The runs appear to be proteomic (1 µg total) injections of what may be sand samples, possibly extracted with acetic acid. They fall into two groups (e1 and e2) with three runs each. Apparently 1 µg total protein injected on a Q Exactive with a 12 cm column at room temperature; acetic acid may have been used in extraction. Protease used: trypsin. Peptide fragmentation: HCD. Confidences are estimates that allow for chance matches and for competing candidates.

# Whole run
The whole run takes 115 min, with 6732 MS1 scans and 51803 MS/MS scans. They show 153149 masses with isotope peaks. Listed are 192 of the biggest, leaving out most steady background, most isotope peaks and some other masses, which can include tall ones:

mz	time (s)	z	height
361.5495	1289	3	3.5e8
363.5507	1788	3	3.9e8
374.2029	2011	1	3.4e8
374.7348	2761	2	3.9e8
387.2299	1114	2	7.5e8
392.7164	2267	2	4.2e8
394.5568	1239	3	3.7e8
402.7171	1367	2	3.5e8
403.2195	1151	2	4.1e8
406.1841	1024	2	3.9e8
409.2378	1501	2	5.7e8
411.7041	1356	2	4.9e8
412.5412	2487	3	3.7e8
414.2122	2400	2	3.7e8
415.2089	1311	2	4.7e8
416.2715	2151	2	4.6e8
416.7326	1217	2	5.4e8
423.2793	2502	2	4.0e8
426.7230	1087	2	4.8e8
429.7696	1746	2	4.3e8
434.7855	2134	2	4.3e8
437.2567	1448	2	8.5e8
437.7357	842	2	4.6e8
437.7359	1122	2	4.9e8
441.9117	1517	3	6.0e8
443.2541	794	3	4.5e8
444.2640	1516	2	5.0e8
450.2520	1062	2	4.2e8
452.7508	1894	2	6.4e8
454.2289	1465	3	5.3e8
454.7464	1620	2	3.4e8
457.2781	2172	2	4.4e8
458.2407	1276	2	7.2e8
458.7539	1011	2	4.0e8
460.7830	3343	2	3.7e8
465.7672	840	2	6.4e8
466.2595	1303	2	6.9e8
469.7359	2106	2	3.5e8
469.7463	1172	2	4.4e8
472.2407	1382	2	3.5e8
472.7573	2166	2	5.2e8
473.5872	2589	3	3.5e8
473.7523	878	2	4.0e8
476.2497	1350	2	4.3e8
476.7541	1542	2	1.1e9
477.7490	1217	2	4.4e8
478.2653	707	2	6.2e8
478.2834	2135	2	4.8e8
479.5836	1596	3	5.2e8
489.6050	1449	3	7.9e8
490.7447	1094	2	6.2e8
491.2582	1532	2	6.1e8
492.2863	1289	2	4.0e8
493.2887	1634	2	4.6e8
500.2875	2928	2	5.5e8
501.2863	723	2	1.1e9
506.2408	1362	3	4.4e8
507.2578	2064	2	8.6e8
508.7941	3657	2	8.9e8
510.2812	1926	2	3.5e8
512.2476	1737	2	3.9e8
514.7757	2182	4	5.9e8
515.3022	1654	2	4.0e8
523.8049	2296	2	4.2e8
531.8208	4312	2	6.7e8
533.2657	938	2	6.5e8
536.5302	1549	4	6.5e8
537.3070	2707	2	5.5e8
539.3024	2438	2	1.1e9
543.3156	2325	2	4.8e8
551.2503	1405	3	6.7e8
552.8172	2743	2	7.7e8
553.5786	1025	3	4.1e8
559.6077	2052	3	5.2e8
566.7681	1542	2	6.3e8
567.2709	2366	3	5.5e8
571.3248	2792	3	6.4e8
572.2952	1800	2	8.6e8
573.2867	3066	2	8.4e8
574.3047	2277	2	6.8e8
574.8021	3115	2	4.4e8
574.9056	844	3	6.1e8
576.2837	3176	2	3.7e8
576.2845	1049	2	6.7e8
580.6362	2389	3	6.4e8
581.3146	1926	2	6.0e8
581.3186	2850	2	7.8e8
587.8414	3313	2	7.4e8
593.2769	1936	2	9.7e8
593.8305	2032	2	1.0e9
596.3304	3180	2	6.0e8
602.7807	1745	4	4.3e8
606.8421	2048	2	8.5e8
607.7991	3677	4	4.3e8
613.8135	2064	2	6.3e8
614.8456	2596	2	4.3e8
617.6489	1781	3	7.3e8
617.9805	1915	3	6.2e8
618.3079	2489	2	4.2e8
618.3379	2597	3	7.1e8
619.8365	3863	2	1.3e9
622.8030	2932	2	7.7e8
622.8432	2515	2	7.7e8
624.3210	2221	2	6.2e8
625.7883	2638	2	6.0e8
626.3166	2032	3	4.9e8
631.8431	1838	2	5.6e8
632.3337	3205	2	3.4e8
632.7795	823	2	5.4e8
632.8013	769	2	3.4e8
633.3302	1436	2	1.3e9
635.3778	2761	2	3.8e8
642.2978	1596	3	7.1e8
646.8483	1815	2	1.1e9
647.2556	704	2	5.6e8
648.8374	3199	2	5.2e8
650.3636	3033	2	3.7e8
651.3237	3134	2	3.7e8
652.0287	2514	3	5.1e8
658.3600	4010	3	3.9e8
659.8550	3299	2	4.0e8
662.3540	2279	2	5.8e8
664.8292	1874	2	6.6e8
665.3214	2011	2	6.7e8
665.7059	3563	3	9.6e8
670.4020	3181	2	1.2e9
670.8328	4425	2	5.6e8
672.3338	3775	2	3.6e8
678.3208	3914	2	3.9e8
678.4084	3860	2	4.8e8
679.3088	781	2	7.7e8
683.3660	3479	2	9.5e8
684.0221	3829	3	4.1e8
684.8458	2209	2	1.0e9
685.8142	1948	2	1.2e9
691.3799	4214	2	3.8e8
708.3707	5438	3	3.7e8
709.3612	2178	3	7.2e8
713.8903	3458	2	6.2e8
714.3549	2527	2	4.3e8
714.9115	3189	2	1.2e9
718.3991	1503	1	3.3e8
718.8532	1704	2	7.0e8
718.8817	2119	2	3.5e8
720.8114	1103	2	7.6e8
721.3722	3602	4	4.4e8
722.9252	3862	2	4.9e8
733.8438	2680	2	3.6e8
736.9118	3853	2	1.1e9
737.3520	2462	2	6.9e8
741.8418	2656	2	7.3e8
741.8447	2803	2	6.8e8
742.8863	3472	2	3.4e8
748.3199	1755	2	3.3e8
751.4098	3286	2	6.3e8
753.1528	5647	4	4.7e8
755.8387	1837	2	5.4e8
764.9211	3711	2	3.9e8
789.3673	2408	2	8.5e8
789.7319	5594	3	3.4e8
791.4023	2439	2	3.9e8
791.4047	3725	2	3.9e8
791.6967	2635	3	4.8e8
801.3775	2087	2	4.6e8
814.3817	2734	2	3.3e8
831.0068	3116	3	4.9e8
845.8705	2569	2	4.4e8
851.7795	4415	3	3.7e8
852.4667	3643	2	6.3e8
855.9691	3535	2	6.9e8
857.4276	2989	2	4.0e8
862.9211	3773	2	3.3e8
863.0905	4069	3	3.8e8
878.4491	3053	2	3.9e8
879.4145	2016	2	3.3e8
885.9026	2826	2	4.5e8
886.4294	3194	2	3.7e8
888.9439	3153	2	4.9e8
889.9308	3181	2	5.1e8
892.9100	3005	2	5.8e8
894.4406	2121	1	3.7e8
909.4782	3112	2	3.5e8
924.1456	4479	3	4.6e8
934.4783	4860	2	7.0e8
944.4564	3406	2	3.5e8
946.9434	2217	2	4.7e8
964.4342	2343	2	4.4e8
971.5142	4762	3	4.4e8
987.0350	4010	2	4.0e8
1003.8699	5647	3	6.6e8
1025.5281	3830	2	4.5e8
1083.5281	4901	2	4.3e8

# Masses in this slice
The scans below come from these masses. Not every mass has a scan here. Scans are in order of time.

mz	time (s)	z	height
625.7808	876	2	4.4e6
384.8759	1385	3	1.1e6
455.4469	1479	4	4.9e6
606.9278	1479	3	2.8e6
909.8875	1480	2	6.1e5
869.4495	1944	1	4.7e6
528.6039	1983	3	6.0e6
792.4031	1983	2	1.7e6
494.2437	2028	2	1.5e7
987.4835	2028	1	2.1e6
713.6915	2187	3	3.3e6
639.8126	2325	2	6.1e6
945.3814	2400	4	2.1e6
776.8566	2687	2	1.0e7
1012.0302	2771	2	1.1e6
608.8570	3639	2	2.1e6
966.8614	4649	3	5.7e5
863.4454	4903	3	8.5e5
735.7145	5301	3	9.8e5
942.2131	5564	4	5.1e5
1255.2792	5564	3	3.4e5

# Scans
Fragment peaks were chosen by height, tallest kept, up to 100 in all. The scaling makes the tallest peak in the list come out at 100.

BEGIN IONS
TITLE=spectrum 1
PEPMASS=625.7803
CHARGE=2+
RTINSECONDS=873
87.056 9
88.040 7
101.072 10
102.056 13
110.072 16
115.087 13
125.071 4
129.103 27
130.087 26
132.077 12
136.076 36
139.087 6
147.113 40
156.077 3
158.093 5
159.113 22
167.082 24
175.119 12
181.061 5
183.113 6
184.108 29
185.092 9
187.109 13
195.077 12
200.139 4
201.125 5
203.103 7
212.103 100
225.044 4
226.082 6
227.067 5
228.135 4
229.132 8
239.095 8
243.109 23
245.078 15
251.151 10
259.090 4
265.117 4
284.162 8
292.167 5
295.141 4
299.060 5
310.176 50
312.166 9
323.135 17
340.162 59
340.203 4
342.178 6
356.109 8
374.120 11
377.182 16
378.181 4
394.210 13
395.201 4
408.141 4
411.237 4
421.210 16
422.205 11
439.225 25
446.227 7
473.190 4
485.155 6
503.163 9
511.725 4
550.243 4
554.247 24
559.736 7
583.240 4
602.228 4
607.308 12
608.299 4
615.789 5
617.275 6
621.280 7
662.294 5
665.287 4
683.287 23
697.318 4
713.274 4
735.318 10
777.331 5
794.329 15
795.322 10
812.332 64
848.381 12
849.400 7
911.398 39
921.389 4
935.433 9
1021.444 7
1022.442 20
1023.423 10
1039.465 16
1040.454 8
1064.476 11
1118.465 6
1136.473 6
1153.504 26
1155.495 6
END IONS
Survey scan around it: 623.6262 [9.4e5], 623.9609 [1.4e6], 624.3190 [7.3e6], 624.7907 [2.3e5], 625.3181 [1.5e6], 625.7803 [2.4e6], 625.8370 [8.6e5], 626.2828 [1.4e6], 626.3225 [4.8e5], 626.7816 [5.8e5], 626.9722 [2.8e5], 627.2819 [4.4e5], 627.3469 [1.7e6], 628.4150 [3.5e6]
Annotated peaks: 147.113 -> y1 +K, 310.176 -> y2 +Y, 554.247 -> y4 +DE, 683.287 -> y5 +E, 911.398 -> y7 +VE, 1039.465 -> y8 +Q, 1153.504 -> y9 +N, 212.103 -> b2 +PN, 340.162 -> b3 +Q, 439.225 -> b4 +V, 697.318 -> b6 +EE, 812.332 -> b7 +D, 129.103 -> y1-H2O, 130.087 -> y1-NH3, 292.167 -> y2-H2O, 421.210 -> y3-H2O, 665.287 -> y5-H2O, 1021.444 -> y8-H2O, 1022.442 -> y8-NH3, 511.725 -> y8-NH3++, 1136.473 -> y9-NH3, 195.077 -> b2-NH3, 323.135 -> b3-NH3, 422.205 -> b4-NH3, 794.329 -> b7-H2O, 795.322 -> b7-NH3, 184.108 -> a2, 312.166 -> a3, 411.237 -> a4, 617.275 -> prec-NH3++, 200.139 -> internal-QV-CO, 227.067 -> internal-ED-H2O, 228.135 -> internal-QV, 243.109 -> internal-NQ, 245.078 -> internal-ED, 342.178 -> internal-NQV, 356.109 -> internal-EED-H2O, 374.120 -> internal-EED, 408.141 -> internal-DEY, 473.190 -> internal-VEED, 503.163 -> internal-EEDE, 87.056 -> Imm-N, 88.040 -> Imm-D, 101.072 -> Imm-Q, 102.056 -> Imm-E, 136.076 -> Imm-Y
Call: PNQVEEDEYK
Conf.: very high, 99%
Could also be: none in contention

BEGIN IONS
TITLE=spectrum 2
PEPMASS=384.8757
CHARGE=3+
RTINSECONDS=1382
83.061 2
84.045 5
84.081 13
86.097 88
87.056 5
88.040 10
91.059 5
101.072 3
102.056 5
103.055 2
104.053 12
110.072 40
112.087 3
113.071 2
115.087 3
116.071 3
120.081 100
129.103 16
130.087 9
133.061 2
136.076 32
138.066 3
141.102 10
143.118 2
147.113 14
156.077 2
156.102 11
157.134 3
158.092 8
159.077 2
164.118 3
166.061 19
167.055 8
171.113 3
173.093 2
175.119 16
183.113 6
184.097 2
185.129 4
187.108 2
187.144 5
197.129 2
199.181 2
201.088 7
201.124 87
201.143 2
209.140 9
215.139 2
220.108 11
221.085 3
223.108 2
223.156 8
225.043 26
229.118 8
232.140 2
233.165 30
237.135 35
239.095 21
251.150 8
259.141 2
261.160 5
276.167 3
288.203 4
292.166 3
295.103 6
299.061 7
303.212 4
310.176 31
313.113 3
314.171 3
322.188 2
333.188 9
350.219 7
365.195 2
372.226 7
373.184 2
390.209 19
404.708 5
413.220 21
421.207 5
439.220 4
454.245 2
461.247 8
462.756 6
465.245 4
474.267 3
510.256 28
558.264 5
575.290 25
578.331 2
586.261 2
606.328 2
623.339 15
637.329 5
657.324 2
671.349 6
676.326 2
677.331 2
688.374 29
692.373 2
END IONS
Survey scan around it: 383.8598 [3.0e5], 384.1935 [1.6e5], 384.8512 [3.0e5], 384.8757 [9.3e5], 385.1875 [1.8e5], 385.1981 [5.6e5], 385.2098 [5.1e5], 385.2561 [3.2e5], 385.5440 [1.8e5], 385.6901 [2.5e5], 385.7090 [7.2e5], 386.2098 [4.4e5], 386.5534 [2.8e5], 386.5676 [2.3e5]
Annotated peaks: 175.119 -> y1 +R, 276.167 -> y2 +T, 333.188 -> y3 +G, 390.209 -> y4 +G, 461.247 -> y5 +A, 575.290 -> y6 +N, 688.374 -> y7 +I, 413.220 -> y8++ +H, 462.756 -> y9++ +V, 229.118 -> b2 +DI, 465.245 -> b4 +VH, 578.331 -> b5 +I, 692.373 -> b6 +N, 158.092 -> y1-NH3, 259.141 -> y2-NH3, 373.184 -> y4-NH3, 558.264 -> y6-NH3, 671.349 -> y7-NH3, 404.708 -> y8-NH3++, 454.245 -> y9-NH3++, 310.176 -> b3-H2O, 88.040 -> a1, 201.124 -> a2, 159.077 -> internal-GT, 209.140 -> internal-VH-CO, 223.156 -> internal-HI-CO, 237.135 -> internal-VH, 251.150 -> internal-HI, 350.219 -> internal-IVH, 365.195 -> internal-HIN, 86.097 -> Imm-L/I, 87.056 -> Imm-N, 110.072 -> Imm-H, 112.087 -> Imm-R-NH3
Call: DIVHINAGGTR
Conf.: very high, 99%
Could also be: none in contention

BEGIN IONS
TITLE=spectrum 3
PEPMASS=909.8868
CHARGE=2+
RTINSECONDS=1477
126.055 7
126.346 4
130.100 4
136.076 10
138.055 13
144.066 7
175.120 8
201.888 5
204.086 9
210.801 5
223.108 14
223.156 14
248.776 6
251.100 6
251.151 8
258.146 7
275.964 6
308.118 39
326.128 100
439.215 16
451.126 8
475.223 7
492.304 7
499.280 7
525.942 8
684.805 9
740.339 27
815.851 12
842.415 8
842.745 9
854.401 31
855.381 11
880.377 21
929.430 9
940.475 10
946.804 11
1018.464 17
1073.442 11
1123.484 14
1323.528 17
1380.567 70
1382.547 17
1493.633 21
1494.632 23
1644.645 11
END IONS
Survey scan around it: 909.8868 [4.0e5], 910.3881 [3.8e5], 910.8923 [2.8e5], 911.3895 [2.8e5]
Annotated peaks: 175.120 -> y1 +R, 475.223 -> y4 +NGE, 740.339 -> y6 +QH, 855.381 -> y7 +D, 1073.442 -> y9 +SM, 1323.528 -> y11 +SY, 1380.567 -> y12 +G, 1493.633 -> y13 +I, 815.851 -> y14++ +H, 326.128 -> b3 +GMH, 439.215 -> b4 +I, 1644.645 -> b15, 308.118 -> b3-H2O, 223.108 -> internal-SY-CO, 223.156 -> internal-HI-CO, 251.100 -> internal-SY, 251.151 -> internal-HI, 258.146 -> internal-IGS, 136.076 -> Imm-Y, 1494.632 -> y13 M+1
Call: GMHIGSYSMDQHNGER
Conf.: very high, 99%
Could also be: none in contention

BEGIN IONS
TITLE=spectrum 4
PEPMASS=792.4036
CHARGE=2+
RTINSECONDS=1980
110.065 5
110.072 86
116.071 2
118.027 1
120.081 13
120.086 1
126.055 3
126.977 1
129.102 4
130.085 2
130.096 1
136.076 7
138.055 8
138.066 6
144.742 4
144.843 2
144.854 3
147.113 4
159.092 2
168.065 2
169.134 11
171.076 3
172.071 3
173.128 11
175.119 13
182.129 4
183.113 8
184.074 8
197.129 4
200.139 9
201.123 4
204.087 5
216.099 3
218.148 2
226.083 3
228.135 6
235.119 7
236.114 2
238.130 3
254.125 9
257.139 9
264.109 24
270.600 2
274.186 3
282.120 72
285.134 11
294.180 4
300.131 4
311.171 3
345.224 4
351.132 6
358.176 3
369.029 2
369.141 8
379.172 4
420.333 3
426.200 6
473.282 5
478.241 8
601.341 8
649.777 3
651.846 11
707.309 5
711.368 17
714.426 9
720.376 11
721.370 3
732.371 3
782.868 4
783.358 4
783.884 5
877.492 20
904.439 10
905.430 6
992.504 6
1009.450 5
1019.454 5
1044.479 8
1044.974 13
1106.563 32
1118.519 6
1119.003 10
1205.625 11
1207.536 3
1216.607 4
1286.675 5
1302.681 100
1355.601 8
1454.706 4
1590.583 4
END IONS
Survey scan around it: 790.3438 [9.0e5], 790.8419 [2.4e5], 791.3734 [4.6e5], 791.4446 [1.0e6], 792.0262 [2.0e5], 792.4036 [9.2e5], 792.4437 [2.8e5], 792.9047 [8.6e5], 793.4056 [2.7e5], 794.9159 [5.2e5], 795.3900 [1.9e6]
Annotated peaks: 175.119 -> y1 +R, 274.186 -> y2 +V, 345.224 -> y3 +A, 473.282 -> y4 +Q, 601.341 -> y5 +Q, 714.426 -> y6 +I, 877.492 -> y7 +Y, 992.504 -> y8 +D, 1106.563 -> y9 +N, 1205.625 -> y10 +V, 1302.681 -> y11 +P, 651.846 -> y11++, 720.376 -> y12++ +H, 282.120 -> b3 +SGH, 379.172 -> b4 +P, 478.241 -> b5 +V, 707.309 -> b7 +ND, 711.368 -> y12-H2O++, 264.109 -> b3-H2O, 254.125 -> a3, 783.884 -> prec-NH3++, 169.134 -> internal-PV-CO, 197.129 -> internal-PV, 235.119 -> internal-HP, 311.171 -> internal-PVN, 426.200 -> internal-PVND, 110.072 -> Imm-H, 136.076 -> Imm-Y
Call: SGHPVNDYIQQAVR
Conf.: very high, 99%
Could also be: none in contention

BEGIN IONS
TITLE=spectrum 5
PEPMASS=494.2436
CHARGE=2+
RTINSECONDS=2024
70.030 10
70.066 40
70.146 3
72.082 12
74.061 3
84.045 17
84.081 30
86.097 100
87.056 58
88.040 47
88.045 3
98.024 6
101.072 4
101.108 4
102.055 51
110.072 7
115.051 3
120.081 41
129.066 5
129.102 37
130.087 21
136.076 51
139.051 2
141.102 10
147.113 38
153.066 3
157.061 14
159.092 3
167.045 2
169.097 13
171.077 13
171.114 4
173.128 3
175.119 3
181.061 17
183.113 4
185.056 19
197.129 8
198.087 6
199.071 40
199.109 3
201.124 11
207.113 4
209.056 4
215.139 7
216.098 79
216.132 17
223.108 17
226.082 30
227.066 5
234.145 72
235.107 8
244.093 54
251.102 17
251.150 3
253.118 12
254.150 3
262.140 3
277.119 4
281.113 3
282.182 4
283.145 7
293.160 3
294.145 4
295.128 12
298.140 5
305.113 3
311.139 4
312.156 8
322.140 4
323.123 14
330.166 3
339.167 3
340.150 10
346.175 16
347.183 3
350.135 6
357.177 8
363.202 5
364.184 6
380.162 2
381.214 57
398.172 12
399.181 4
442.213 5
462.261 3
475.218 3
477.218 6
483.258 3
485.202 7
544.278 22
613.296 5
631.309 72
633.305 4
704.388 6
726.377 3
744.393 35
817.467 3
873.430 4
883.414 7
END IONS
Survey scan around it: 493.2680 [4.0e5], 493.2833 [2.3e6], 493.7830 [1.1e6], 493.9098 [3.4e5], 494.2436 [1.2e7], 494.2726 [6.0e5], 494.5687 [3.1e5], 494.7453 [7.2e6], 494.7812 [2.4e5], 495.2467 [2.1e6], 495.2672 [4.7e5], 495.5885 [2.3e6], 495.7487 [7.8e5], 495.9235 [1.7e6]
Annotated peaks: 147.113 -> y1 +K, 234.145 -> y2 +S, 381.214 -> y3 +F, 544.278 -> y4 +Y, 631.309 -> y5 +S, 744.393 -> y6 +L, 873.430 -> y7 +E, 244.093 -> b2 +NE, 357.177 -> b3 +L, 129.102 -> y1-H2O, 130.087 -> y1-NH3, 216.132 -> y2-H2O, 363.202 -> y3-H2O, 364.184 -> y3-NH3, 613.296 -> y5-H2O, 726.377 -> y6-H2O, 226.082 -> b2-H2O, 227.066 -> b2-NH3, 339.167 -> b3-H2O, 340.150 -> b3-NH3, 87.056 -> a1, 216.098 -> a2, 173.128 -> internal-LS-CO, 183.113 -> internal-LS-H2O, 201.124 -> internal-LS, 207.113 -> internal-FS-CO, 223.108 -> internal-SY-CO, 235.107 -> internal-FS, 251.102 -> internal-SY, 283.145 -> internal-YF-CO, 311.139 -> internal-YF, 312.156 -> internal-ELS-H2O, 330.166 -> internal-ELS, 380.162 -> internal-SYF-H2O, 398.172 -> internal-SYF, 485.202 -> internal-SYFS, 84.045 -> Imm-E-H2O, 84.081 -> Imm-K-NH3, 86.097 -> Imm-L/I, 101.108 -> Imm-K, 102.055 -> Imm-E, 120.081 -> Imm-F, 136.076 -> Imm-Y
Call: NELSYFSK
Conf.: very high, 99%
Could also be: none in contention

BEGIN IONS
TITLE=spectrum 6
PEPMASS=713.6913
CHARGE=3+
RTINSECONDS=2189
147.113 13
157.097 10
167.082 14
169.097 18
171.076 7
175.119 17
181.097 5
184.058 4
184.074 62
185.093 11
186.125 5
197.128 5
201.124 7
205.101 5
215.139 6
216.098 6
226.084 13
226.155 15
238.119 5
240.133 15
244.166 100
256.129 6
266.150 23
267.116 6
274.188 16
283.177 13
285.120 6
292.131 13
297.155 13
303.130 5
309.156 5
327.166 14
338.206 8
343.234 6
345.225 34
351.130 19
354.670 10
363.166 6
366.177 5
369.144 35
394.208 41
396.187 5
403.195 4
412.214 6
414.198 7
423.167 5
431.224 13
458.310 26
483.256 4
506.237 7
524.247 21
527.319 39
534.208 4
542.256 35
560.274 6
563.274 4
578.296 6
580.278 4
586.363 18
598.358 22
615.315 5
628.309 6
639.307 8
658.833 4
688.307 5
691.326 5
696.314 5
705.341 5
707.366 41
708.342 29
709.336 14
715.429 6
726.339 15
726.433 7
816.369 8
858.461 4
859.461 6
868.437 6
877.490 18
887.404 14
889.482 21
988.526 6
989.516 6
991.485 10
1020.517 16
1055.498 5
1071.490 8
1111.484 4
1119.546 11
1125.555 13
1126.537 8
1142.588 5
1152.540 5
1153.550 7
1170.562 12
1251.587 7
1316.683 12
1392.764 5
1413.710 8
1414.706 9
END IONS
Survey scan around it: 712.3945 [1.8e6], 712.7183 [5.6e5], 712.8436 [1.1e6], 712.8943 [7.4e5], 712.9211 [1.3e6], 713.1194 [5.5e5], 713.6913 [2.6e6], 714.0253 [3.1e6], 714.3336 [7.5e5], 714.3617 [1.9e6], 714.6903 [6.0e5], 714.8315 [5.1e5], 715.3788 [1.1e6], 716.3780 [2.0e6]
Annotated peaks: 147.113 -> y1 +K, 244.166 -> y2 +P, 343.234 -> y3 +V, 527.319 -> y5 +PS, 598.358 -> y6 +A, 889.482 -> y8 +YQ, 1020.517 -> y9 +M, 1316.683 -> y12 +PAQ, 658.833 -> y12++, 1413.710 -> y13 +P, 707.366 -> y13++, 169.097 -> b2 +PA, 240.133 -> b3 +A, 327.166 -> b4 +S, 414.198 -> b5 +S, 542.256 -> b6 +Q, 639.307 -> b7 +P, 726.339 -> b8 +S, 991.485 -> b11 +PPA, 1119.546 -> b12 +Q, 226.155 -> y2-H2O, 309.156 -> b4-H2O, 396.187 -> b5-H2O, 524.247 -> b6-H2O, 708.342 -> b8-H2O, 238.119 -> internal-APS-H2O, 256.129 -> internal-APS, 266.150 -> internal-PPA, 285.120 -> internal-SSQ-H2O, 297.155 -> internal-PAQ, 303.130 -> internal-SSQ, 363.166 -> internal-YQA, 394.208 -> internal-PPAQ, 423.167 -> internal-QMY, 578.296 -> internal-PSPPAQ, 1414.706 -> y13 M+1
Call: PAASSQPSPPAQMYQAPSVPK
Conf.: very high, 99%
Could also be: none in contention

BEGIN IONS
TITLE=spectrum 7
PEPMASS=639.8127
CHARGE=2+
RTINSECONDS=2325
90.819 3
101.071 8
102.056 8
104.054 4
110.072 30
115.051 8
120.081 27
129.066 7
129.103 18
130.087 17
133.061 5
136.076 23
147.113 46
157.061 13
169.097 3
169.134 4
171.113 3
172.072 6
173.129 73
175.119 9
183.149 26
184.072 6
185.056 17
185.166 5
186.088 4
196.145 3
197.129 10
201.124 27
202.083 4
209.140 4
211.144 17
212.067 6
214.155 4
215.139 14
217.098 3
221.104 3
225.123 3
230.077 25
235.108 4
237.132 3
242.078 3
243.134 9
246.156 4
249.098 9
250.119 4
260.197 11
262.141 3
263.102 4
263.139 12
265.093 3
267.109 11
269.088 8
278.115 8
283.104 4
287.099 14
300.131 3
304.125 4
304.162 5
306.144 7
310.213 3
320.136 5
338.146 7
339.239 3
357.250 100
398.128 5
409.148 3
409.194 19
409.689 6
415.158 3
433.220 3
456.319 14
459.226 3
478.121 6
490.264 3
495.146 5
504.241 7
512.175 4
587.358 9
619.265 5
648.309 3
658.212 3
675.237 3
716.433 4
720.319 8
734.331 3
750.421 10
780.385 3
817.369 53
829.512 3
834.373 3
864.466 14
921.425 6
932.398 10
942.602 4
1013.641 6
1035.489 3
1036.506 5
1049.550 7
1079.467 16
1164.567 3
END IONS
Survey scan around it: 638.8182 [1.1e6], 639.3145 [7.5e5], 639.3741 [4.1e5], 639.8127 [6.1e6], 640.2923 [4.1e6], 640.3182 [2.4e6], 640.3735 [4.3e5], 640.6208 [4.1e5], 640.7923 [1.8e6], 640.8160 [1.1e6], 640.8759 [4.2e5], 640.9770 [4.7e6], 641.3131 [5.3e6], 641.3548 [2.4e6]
Annotated peaks: nothing assigned
Call: no confident match
Several fragments fit a peptide of similar m/z: SIFDPTDEEAR, 2+, precursor 640.29. Ions: 175.119 -> y1, 201.124 -> b2, 246.156 -> y2, 504.241 -> y4, 619.265 -> y5, 720.319 -> y6, 817.369 -> y7, 932.398 -> y8, 1079.467 -> y9

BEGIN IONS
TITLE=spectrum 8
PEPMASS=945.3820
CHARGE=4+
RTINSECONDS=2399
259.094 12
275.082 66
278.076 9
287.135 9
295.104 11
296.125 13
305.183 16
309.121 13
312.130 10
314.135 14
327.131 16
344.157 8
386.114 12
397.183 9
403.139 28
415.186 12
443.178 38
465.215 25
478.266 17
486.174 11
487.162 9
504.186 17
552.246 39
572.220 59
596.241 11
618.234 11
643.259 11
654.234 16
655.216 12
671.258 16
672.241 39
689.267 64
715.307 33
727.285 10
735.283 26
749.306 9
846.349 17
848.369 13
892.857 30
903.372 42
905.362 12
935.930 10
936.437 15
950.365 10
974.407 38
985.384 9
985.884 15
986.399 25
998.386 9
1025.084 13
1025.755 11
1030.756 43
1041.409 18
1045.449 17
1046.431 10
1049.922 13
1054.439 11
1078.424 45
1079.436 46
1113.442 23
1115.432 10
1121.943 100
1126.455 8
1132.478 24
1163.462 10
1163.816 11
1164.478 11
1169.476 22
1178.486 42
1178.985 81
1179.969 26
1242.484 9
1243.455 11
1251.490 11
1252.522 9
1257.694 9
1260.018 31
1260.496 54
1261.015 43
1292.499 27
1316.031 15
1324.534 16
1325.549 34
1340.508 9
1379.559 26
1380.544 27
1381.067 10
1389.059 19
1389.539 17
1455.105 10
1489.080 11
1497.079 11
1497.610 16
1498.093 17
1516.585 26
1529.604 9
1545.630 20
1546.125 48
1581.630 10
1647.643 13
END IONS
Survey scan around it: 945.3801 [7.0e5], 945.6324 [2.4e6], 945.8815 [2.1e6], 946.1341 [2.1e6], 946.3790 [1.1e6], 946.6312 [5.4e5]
Annotated peaks: 305.183 -> y3 +GTK, 465.215 -> y4 +C(+57.02), 552.246 -> y5 +S, 715.307 -> y6 +Y, 846.349 -> y7 +M, 903.372 -> y8 +G, 974.407 -> y9 +A, 1045.449 -> y10 +A, 1132.478 -> y11 +S, 1292.499 -> y12 +C(+57.02), 1379.559 -> y13 +S, 1516.585 -> y14 +H, 1647.643 -> y15 +M, 892.857 -> y16++ +H, 950.365 -> y17++ +D, 985.884 -> y18++ +A, 1049.922 -> y19++ +Q, 1078.424 -> y20++ +G, 1121.943 -> y21++ +S, 1178.486 -> y22++ +L, 1260.018 -> y23++ +Y, 1324.534 -> y24++ +E, 1389.059 -> y25++ +E, 1497.079 -> y27++ +SE, 998.386 -> y27+++, 1545.630 -> y28++ +P, 1030.756 -> y28+++, 1054.439 -> y29+++ +A, 275.082 -> b2 +NC(+57.02), 403.139 -> b3 +Q, 504.186 -> b4 +T, 618.234 -> b5 +N, 689.267 -> b6 +A, 1260.496 -> b11, 443.178 -> y8-H2O++, 1041.409 -> y19-NH3++, 1169.476 -> y22-H2O++, 1251.490 -> y23-NH3++, 1316.031 -> y24-NH3++, 1380.544 -> y25-NH3++, 386.114 -> b3-NH3, 486.174 -> b4-H2O, 487.162 -> b4-NH3, 671.258 -> b6-H2O, 672.241 -> b6-NH3, 985.384 -> b9-NH3, 1113.442 -> b10-H2O, 1242.484 -> b11-H2O, 1243.455 -> b11-NH3, 259.094 -> internal-EE, 287.135 -> internal-TNA, 296.125 -> internal-PSE-H2O, 314.135 -> internal-PSE, 344.157 -> internal-QTN, 572.220 -> internal-PSEEE, 735.283 -> internal-PSEEEY, 1178.985 -> y22++ M+1, 1546.125 -> y28++ M+1
Call: NC(+57.02)QTNAPSEEEYLSGQADHMHSC(+57.02)SAAGMYSC(+57.02)GTK
Conf.: very high, 99%
Could also be: none in contention

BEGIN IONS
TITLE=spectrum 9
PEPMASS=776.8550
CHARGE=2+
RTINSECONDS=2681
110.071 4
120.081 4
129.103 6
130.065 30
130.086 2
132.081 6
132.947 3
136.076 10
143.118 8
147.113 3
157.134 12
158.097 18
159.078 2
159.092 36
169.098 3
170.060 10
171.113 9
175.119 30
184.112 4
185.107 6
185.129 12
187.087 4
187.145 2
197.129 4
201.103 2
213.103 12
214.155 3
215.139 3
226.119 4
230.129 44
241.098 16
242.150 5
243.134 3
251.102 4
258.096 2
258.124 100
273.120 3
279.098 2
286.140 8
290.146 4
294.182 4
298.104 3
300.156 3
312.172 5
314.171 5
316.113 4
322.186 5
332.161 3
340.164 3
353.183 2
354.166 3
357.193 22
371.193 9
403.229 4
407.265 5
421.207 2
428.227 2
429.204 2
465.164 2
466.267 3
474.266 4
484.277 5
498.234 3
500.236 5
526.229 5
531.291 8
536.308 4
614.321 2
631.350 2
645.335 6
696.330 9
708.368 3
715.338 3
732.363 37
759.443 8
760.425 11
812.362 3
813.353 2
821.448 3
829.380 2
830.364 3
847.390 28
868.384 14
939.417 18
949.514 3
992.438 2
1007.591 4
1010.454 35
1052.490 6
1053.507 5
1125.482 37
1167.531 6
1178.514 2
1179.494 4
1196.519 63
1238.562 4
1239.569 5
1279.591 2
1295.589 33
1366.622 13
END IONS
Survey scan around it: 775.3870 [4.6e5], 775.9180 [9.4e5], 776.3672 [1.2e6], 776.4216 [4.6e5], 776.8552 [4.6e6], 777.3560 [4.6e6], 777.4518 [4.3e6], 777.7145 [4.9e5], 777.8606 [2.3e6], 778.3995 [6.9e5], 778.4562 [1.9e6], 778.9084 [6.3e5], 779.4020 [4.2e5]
Annotated peaks: 175.119 -> y1 +R, 290.146 -> y2 +D, 403.229 -> y3 +L, 474.266 -> y4 +A, 531.291 -> y5 +G, 645.335 -> y6 +N, 732.363 -> y7 +S, 847.390 -> y8 +D, 1010.454 -> y9 +Y, 1125.482 -> y10 +D, 1196.519 -> y11 +A, 1295.589 -> y12 +V, 1366.622 -> y13 +A, 258.124 -> b2 +WA, 357.193 -> b3 +V, 428.227 -> b4 +A, 273.120 -> y2-NH3, 715.338 -> y7-NH3, 829.380 -> y8-H2O, 830.364 -> y8-NH3, 992.438 -> y9-H2O, 1178.514 -> y11-H2O, 1179.494 -> y11-NH3, 230.129 -> a2, 143.118 -> internal-AV-CO, 171.113 -> internal-AV, 242.150 -> internal-AVA, 251.102 -> internal-DY-CO, 279.098 -> internal-DY, 286.140 -> internal-VAD, 300.156 -> internal-ALD, 465.164 -> internal-ADYD, 136.076 -> Imm-Y, 159.092 -> Imm-W
Call: WAVADYDSNGALDR
Conf.: very high, 99%
Could also be: none in contention
Likely co-fragmented peptide: ALEADIAGDTSGEFR, 2+, precursor 776.37. Ions: 185.129 -> b2, 314.171 -> b3, 322.186 -> y2, 500.236 -> b5, 696.330 -> y6, 868.384 -> y8, 939.417 -> y9, 1167.531 -> y11, 1238.562 -> y12

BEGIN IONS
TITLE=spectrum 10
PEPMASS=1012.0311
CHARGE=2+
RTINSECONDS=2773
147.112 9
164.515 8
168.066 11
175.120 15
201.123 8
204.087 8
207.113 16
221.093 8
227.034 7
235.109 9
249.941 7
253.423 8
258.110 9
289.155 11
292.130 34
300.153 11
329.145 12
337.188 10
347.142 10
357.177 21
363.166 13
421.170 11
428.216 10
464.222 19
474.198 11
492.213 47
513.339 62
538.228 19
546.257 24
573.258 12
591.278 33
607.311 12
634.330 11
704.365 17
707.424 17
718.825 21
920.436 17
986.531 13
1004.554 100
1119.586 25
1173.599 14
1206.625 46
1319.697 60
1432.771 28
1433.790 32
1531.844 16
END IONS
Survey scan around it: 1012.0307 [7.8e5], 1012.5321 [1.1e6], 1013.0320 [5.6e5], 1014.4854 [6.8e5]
Annotated peaks: 147.112 -> y1 +K, 513.339 -> y5, 707.424 -> y7 +GH, 1004.554 -> y10 +PAE, 1119.586 -> y11 +D, 1206.625 -> y12 +S, 1319.697 -> y13 +L, 1432.771 -> y14 +I, 1531.844 -> y15 +V, 235.109 -> b2 +AY, 292.130 -> b3 +G, 363.166 -> b4 +A, 492.213 -> b5 +E, 591.278 -> b6 +V, 704.365 -> b7 +I, 986.531 -> y10-H2O, 474.198 -> b5-H2O, 573.258 -> b6-H2O, 207.113 -> a2, 201.123 -> internal-LS, 221.093 -> internal-YG, 258.110 -> internal-GAE, 357.177 -> internal-GAEV, 421.170 -> internal-YGAE
Call: AYGAEVILSDPAEGHPGVIK
Conf.: moderate, 70%
Could also be: AYGAEVILSDPAEGHPGIVK - very low, 25%

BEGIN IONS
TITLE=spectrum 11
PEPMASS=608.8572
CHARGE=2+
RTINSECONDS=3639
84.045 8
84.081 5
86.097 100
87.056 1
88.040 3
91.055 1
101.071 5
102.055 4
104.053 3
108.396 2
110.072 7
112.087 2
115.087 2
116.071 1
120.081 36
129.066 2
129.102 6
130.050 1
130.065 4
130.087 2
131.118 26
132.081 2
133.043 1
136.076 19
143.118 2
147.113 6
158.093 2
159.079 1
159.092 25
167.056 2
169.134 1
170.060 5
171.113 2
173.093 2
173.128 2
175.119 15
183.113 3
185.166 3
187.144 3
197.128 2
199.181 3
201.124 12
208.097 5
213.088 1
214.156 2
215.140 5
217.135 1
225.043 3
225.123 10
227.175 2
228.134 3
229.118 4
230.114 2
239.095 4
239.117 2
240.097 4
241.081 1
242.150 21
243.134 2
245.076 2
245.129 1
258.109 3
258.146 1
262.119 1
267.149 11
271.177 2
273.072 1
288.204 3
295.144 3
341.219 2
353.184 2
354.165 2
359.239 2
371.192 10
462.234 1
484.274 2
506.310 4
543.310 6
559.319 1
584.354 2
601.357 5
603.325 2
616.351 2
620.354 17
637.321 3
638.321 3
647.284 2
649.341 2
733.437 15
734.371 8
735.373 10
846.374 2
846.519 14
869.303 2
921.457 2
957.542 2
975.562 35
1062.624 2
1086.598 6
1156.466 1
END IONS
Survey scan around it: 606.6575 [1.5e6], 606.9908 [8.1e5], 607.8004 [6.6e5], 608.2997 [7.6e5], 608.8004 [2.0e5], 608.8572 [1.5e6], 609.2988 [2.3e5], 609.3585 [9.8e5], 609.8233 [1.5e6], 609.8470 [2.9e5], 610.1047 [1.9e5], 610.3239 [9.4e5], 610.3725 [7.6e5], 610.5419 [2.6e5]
Annotated peaks: 175.119 -> y1 +R, 288.204 -> y2 +L, 359.239 -> y3 +A, 506.310 -> y4 +F, 620.354 -> y5 +N, 733.437 -> y6 +I, 846.519 -> y7 +L, 975.562 -> y8 +E, 242.150 -> b2 +LQ, 371.192 -> b3 +E, 484.274 -> b4 +L, 158.093 -> y1-NH3, 271.177 -> y2-NH3, 603.325 -> y5-NH3, 957.542 -> y8-H2O, 1086.598 -> y9-NH3, 543.310 -> y9-H2O++, 225.123 -> b2-NH3, 353.184 -> b3-H2O, 354.165 -> b3-NH3, 214.156 -> a2, 199.181 -> internal-LI-CO, 215.140 -> internal-EL-CO, 227.175 -> internal-LI, 228.134 -> internal-IN, 230.114 -> internal-QE-CO, 240.097 -> internal-QE-H2O, 243.134 -> internal-EL, 258.109 -> internal-QE, 262.119 -> internal-NF, 341.219 -> internal-LIN, 84.045 -> Imm-E-H2O, 86.097 -> Imm-L/I, 87.056 -> Imm-N, 101.071 -> Imm-Q, 102.055 -> Imm-E, 112.087 -> Imm-R-NH3, 120.081 -> Imm-F
Call: LQELINFALR
Conf.: very high, 99%
Could also be: none in contention

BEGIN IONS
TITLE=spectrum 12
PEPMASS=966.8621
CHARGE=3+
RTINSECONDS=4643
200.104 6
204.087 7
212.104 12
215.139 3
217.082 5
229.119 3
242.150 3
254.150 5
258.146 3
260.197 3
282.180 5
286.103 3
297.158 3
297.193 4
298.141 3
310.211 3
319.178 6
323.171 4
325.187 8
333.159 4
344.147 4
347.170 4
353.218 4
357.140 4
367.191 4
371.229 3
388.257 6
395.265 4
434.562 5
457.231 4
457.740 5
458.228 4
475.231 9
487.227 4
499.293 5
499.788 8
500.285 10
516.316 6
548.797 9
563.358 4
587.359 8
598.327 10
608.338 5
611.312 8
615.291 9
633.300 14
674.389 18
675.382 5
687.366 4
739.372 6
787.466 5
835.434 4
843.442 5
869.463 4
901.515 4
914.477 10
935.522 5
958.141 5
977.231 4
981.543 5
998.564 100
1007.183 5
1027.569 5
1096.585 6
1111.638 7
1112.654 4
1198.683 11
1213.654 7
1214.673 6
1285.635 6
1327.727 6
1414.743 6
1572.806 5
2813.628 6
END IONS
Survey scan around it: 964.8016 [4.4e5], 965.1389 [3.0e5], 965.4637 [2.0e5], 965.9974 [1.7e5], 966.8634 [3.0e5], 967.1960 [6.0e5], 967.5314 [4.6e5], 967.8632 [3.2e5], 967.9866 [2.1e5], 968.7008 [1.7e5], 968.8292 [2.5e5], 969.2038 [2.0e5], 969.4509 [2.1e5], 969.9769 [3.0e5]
Annotated peaks: nothing assigned
Call: not identified

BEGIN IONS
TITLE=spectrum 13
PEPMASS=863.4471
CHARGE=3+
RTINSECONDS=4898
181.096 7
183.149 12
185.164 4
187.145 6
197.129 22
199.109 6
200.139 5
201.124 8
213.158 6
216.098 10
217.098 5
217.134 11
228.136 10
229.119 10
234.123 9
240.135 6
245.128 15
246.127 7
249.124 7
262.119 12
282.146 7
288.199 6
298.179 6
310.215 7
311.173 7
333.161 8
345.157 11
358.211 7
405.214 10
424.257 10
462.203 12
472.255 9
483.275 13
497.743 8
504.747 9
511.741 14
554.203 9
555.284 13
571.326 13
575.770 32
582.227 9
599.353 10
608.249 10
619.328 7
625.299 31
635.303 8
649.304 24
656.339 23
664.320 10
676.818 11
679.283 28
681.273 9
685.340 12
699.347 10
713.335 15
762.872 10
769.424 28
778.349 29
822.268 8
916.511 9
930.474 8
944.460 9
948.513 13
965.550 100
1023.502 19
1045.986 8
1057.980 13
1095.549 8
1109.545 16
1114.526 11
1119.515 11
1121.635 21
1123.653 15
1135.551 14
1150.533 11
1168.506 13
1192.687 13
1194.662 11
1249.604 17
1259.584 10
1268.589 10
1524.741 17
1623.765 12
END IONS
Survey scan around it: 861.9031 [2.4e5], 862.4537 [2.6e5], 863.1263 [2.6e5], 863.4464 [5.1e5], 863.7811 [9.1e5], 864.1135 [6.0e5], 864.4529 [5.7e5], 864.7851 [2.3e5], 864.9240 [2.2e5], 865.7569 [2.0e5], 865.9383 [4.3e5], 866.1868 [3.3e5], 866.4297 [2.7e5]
Annotated peaks: 656.339 -> y5, 769.424 -> y6 +I, 965.550 -> y8 +PV, 483.275 -> y8++, 1121.635 -> y10 +GV, 1192.687 -> y11 +A, 197.129 -> b2 +VP, 311.173 -> b4 +GG, 778.349 -> b9, 511.741 -> b11++ +PF, 1135.551 -> b12 +L, 1249.604 -> b13 +N, 625.299 -> b13++, 1524.741 -> b16 +FAG, 762.872 -> b16++, 1623.765 -> b17 +V, 948.513 -> y8-NH3, 345.157 -> b8-H2O++, 228.136 -> internal-AGV, 310.215 -> internal-PVI, 358.211 -> internal-PFL, 424.257 -> internal-PVIN, 472.255 -> internal-PFLN, 571.326 -> internal-PVINF, 619.328 -> internal-PFLNF
Call: VPGGGSDHAPFLNFAGVPVINFTFK
Conf.: very high, 99%
Could also be: none in contention

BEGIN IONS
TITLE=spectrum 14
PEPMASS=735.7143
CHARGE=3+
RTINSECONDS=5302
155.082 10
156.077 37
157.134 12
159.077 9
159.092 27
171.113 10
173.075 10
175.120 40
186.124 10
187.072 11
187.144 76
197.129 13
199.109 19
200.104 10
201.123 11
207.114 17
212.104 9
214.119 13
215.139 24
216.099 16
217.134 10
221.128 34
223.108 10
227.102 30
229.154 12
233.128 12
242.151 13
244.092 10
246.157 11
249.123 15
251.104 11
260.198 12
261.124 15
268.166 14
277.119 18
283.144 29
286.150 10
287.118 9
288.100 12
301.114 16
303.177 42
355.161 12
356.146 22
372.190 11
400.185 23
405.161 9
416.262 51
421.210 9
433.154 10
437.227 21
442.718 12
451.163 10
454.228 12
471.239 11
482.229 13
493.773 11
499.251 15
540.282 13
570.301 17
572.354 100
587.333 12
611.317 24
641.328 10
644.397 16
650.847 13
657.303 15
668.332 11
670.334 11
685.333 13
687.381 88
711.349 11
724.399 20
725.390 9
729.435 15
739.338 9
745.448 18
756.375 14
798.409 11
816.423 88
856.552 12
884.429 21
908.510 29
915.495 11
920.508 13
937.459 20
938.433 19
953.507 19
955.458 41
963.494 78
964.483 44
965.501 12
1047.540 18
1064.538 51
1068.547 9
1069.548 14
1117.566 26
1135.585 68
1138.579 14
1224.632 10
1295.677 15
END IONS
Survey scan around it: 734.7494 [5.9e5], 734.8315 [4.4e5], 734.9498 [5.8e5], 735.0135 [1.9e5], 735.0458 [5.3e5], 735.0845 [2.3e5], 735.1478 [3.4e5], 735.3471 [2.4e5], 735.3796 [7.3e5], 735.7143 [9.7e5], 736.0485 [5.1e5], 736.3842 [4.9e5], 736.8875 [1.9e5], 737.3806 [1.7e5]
Annotated peaks: 175.120 -> y1 +R, 246.157 -> y2 +A, 303.177 -> y3 +G, 416.262 -> y4 +L, 572.354 -> y6 +GV, 687.381 -> y7 +D, 816.423 -> y8 +E, 963.494 -> y9 +F, 1064.538 -> y10 +T, 1135.585 -> y11 +A, 400.185 -> b4, 499.251 -> b5 +V, 685.333 -> b6 +W, 756.375 -> b7 +A, 884.429 -> b9 +AG, 955.458 -> b10 +A, 1068.547 -> b11 +I, 286.150 -> y3-NH3, 798.409 -> y8-H2O, 1117.566 -> y11-H2O, 482.229 -> b5-NH3, 739.338 -> b7-NH3, 937.459 -> b10-H2O, 938.433 -> b10-NH3, 372.190 -> a4, 159.077 -> internal-GE-CO, 171.113 -> internal-LG, 186.124 -> internal-NV-CO, 187.072 -> internal-GE, 200.104 -> internal-AAG, 214.119 -> internal-NV, 216.099 -> internal-EN-CO, 221.128 -> internal-TF-CO, 242.151 -> internal-GAI, 244.092 -> internal-EN, 249.123 -> internal-TF, 277.119 -> internal-FE, 301.114 -> internal-GEN, 471.239 -> internal-NVWA, 159.092 -> Imm-W, 1069.548 -> b11 M+1
Call: VGENVWAAGAIATFEDGVLGAR via the M+2 peak
Conf.: very high, 99%
Could also be: none in contention

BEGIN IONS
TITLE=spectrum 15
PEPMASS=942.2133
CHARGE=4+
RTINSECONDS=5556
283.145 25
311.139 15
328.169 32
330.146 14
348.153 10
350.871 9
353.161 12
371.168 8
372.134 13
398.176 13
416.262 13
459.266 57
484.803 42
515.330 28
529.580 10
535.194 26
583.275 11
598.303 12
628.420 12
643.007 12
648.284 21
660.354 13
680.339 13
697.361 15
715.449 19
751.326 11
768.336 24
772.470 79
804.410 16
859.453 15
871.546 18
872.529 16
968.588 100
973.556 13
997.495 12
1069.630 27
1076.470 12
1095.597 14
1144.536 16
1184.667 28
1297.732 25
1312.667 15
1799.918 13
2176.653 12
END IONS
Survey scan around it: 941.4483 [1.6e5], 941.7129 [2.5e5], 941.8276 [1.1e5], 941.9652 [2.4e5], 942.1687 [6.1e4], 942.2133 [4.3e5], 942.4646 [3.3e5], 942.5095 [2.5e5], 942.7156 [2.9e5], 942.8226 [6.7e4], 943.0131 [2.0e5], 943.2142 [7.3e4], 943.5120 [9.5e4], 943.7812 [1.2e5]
Annotated peaks: 416.262 -> y3 +QIR, 515.330 -> y4 +V, 628.420 -> y5 +L, 715.449 -> y6 +S, 772.470 -> y7 +G, 871.546 -> y8 +V, 968.588 -> y9 +P, 484.803 -> y9++, 1069.630 -> y10 +T, 1184.667 -> y11 +D, 1297.732 -> y12 +L, 311.139 -> b2 +FY, 398.176 -> b3 +S, 768.336 -> b6 +PSW, 283.145 -> a2, 372.134 -> internal-NPC(+57.02), 535.194 -> internal-PC(+57.02)NY, 648.284 -> internal-PC(+57.02)NYI
Call: FYSPSWPYSYIGEQNPC(+57.02)NYILDTPVGSLVQIR via the M+2 peak
Conf.: high, 85%
Could also be: other - very low, 15%

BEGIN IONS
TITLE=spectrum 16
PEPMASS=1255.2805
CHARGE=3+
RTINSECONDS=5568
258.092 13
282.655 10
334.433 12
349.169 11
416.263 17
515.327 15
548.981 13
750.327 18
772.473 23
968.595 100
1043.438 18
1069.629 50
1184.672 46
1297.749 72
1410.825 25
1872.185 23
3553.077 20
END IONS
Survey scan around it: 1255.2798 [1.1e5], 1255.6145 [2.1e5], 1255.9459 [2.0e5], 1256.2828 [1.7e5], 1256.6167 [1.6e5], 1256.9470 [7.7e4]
Annotated peaks: 416.263 -> y3 +QIR, 515.327 -> y4 +V, 772.473 -> y7 +GSL, 968.595 -> y9 +PV, 1069.629 -> y10 +T, 1184.672 -> y11 +D, 1297.749 -> y12 +L, 1410.825 -> y13 +I, 750.327 -> b6-H2O, 258.092 -> internal-PC(+57.02)
Call: FYSPSWPYSYIGEQNPC(+57.02)NYILDTPVGSLVQIR
Conf.: high, 90%
Could also be: none in contention

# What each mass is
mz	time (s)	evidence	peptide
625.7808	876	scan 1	PNQVEEDEYK
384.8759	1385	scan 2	DIVHINAGGTR
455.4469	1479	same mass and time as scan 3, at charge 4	GMHIGSYSMDQHNGER
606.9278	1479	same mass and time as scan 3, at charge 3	GMHIGSYSMDQHNGER
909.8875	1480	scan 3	GMHIGSYSMDQHNGER
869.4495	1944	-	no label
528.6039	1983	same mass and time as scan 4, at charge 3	SGHPVNDYIQQAVR
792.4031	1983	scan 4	SGHPVNDYIQQAVR
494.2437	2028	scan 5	NELSYFSK
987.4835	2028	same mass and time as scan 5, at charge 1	NELSYFSK
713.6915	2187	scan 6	PAASSQPSPPAQMYQAPSVPK
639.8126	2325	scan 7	no label
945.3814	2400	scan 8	NC(+57.02)QTNAPSEEEYLSGQADHMHSC(+57.02)SAAGMYSC(+57.02)GTK
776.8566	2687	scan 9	WAVADYDSNGALDR
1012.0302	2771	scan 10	AYGAEVILSDPAEGHPGVIK (uncertain)
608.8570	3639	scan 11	LQELINFALR
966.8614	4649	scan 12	no label
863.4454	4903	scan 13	VPGGGSDHAPFLNFAGVPVINFTFK
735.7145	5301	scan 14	VGENVWAAGAIATFEDGVLGAR via the M+2 peak
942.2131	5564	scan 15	FYSPSWPYSYIGEQNPC(+57.02)NYILDTPVGSLVQIR via the M+2 peak
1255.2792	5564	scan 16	FYSPSWPYSYIGEQNPC(+57.02)NYILDTPVGSLVQIR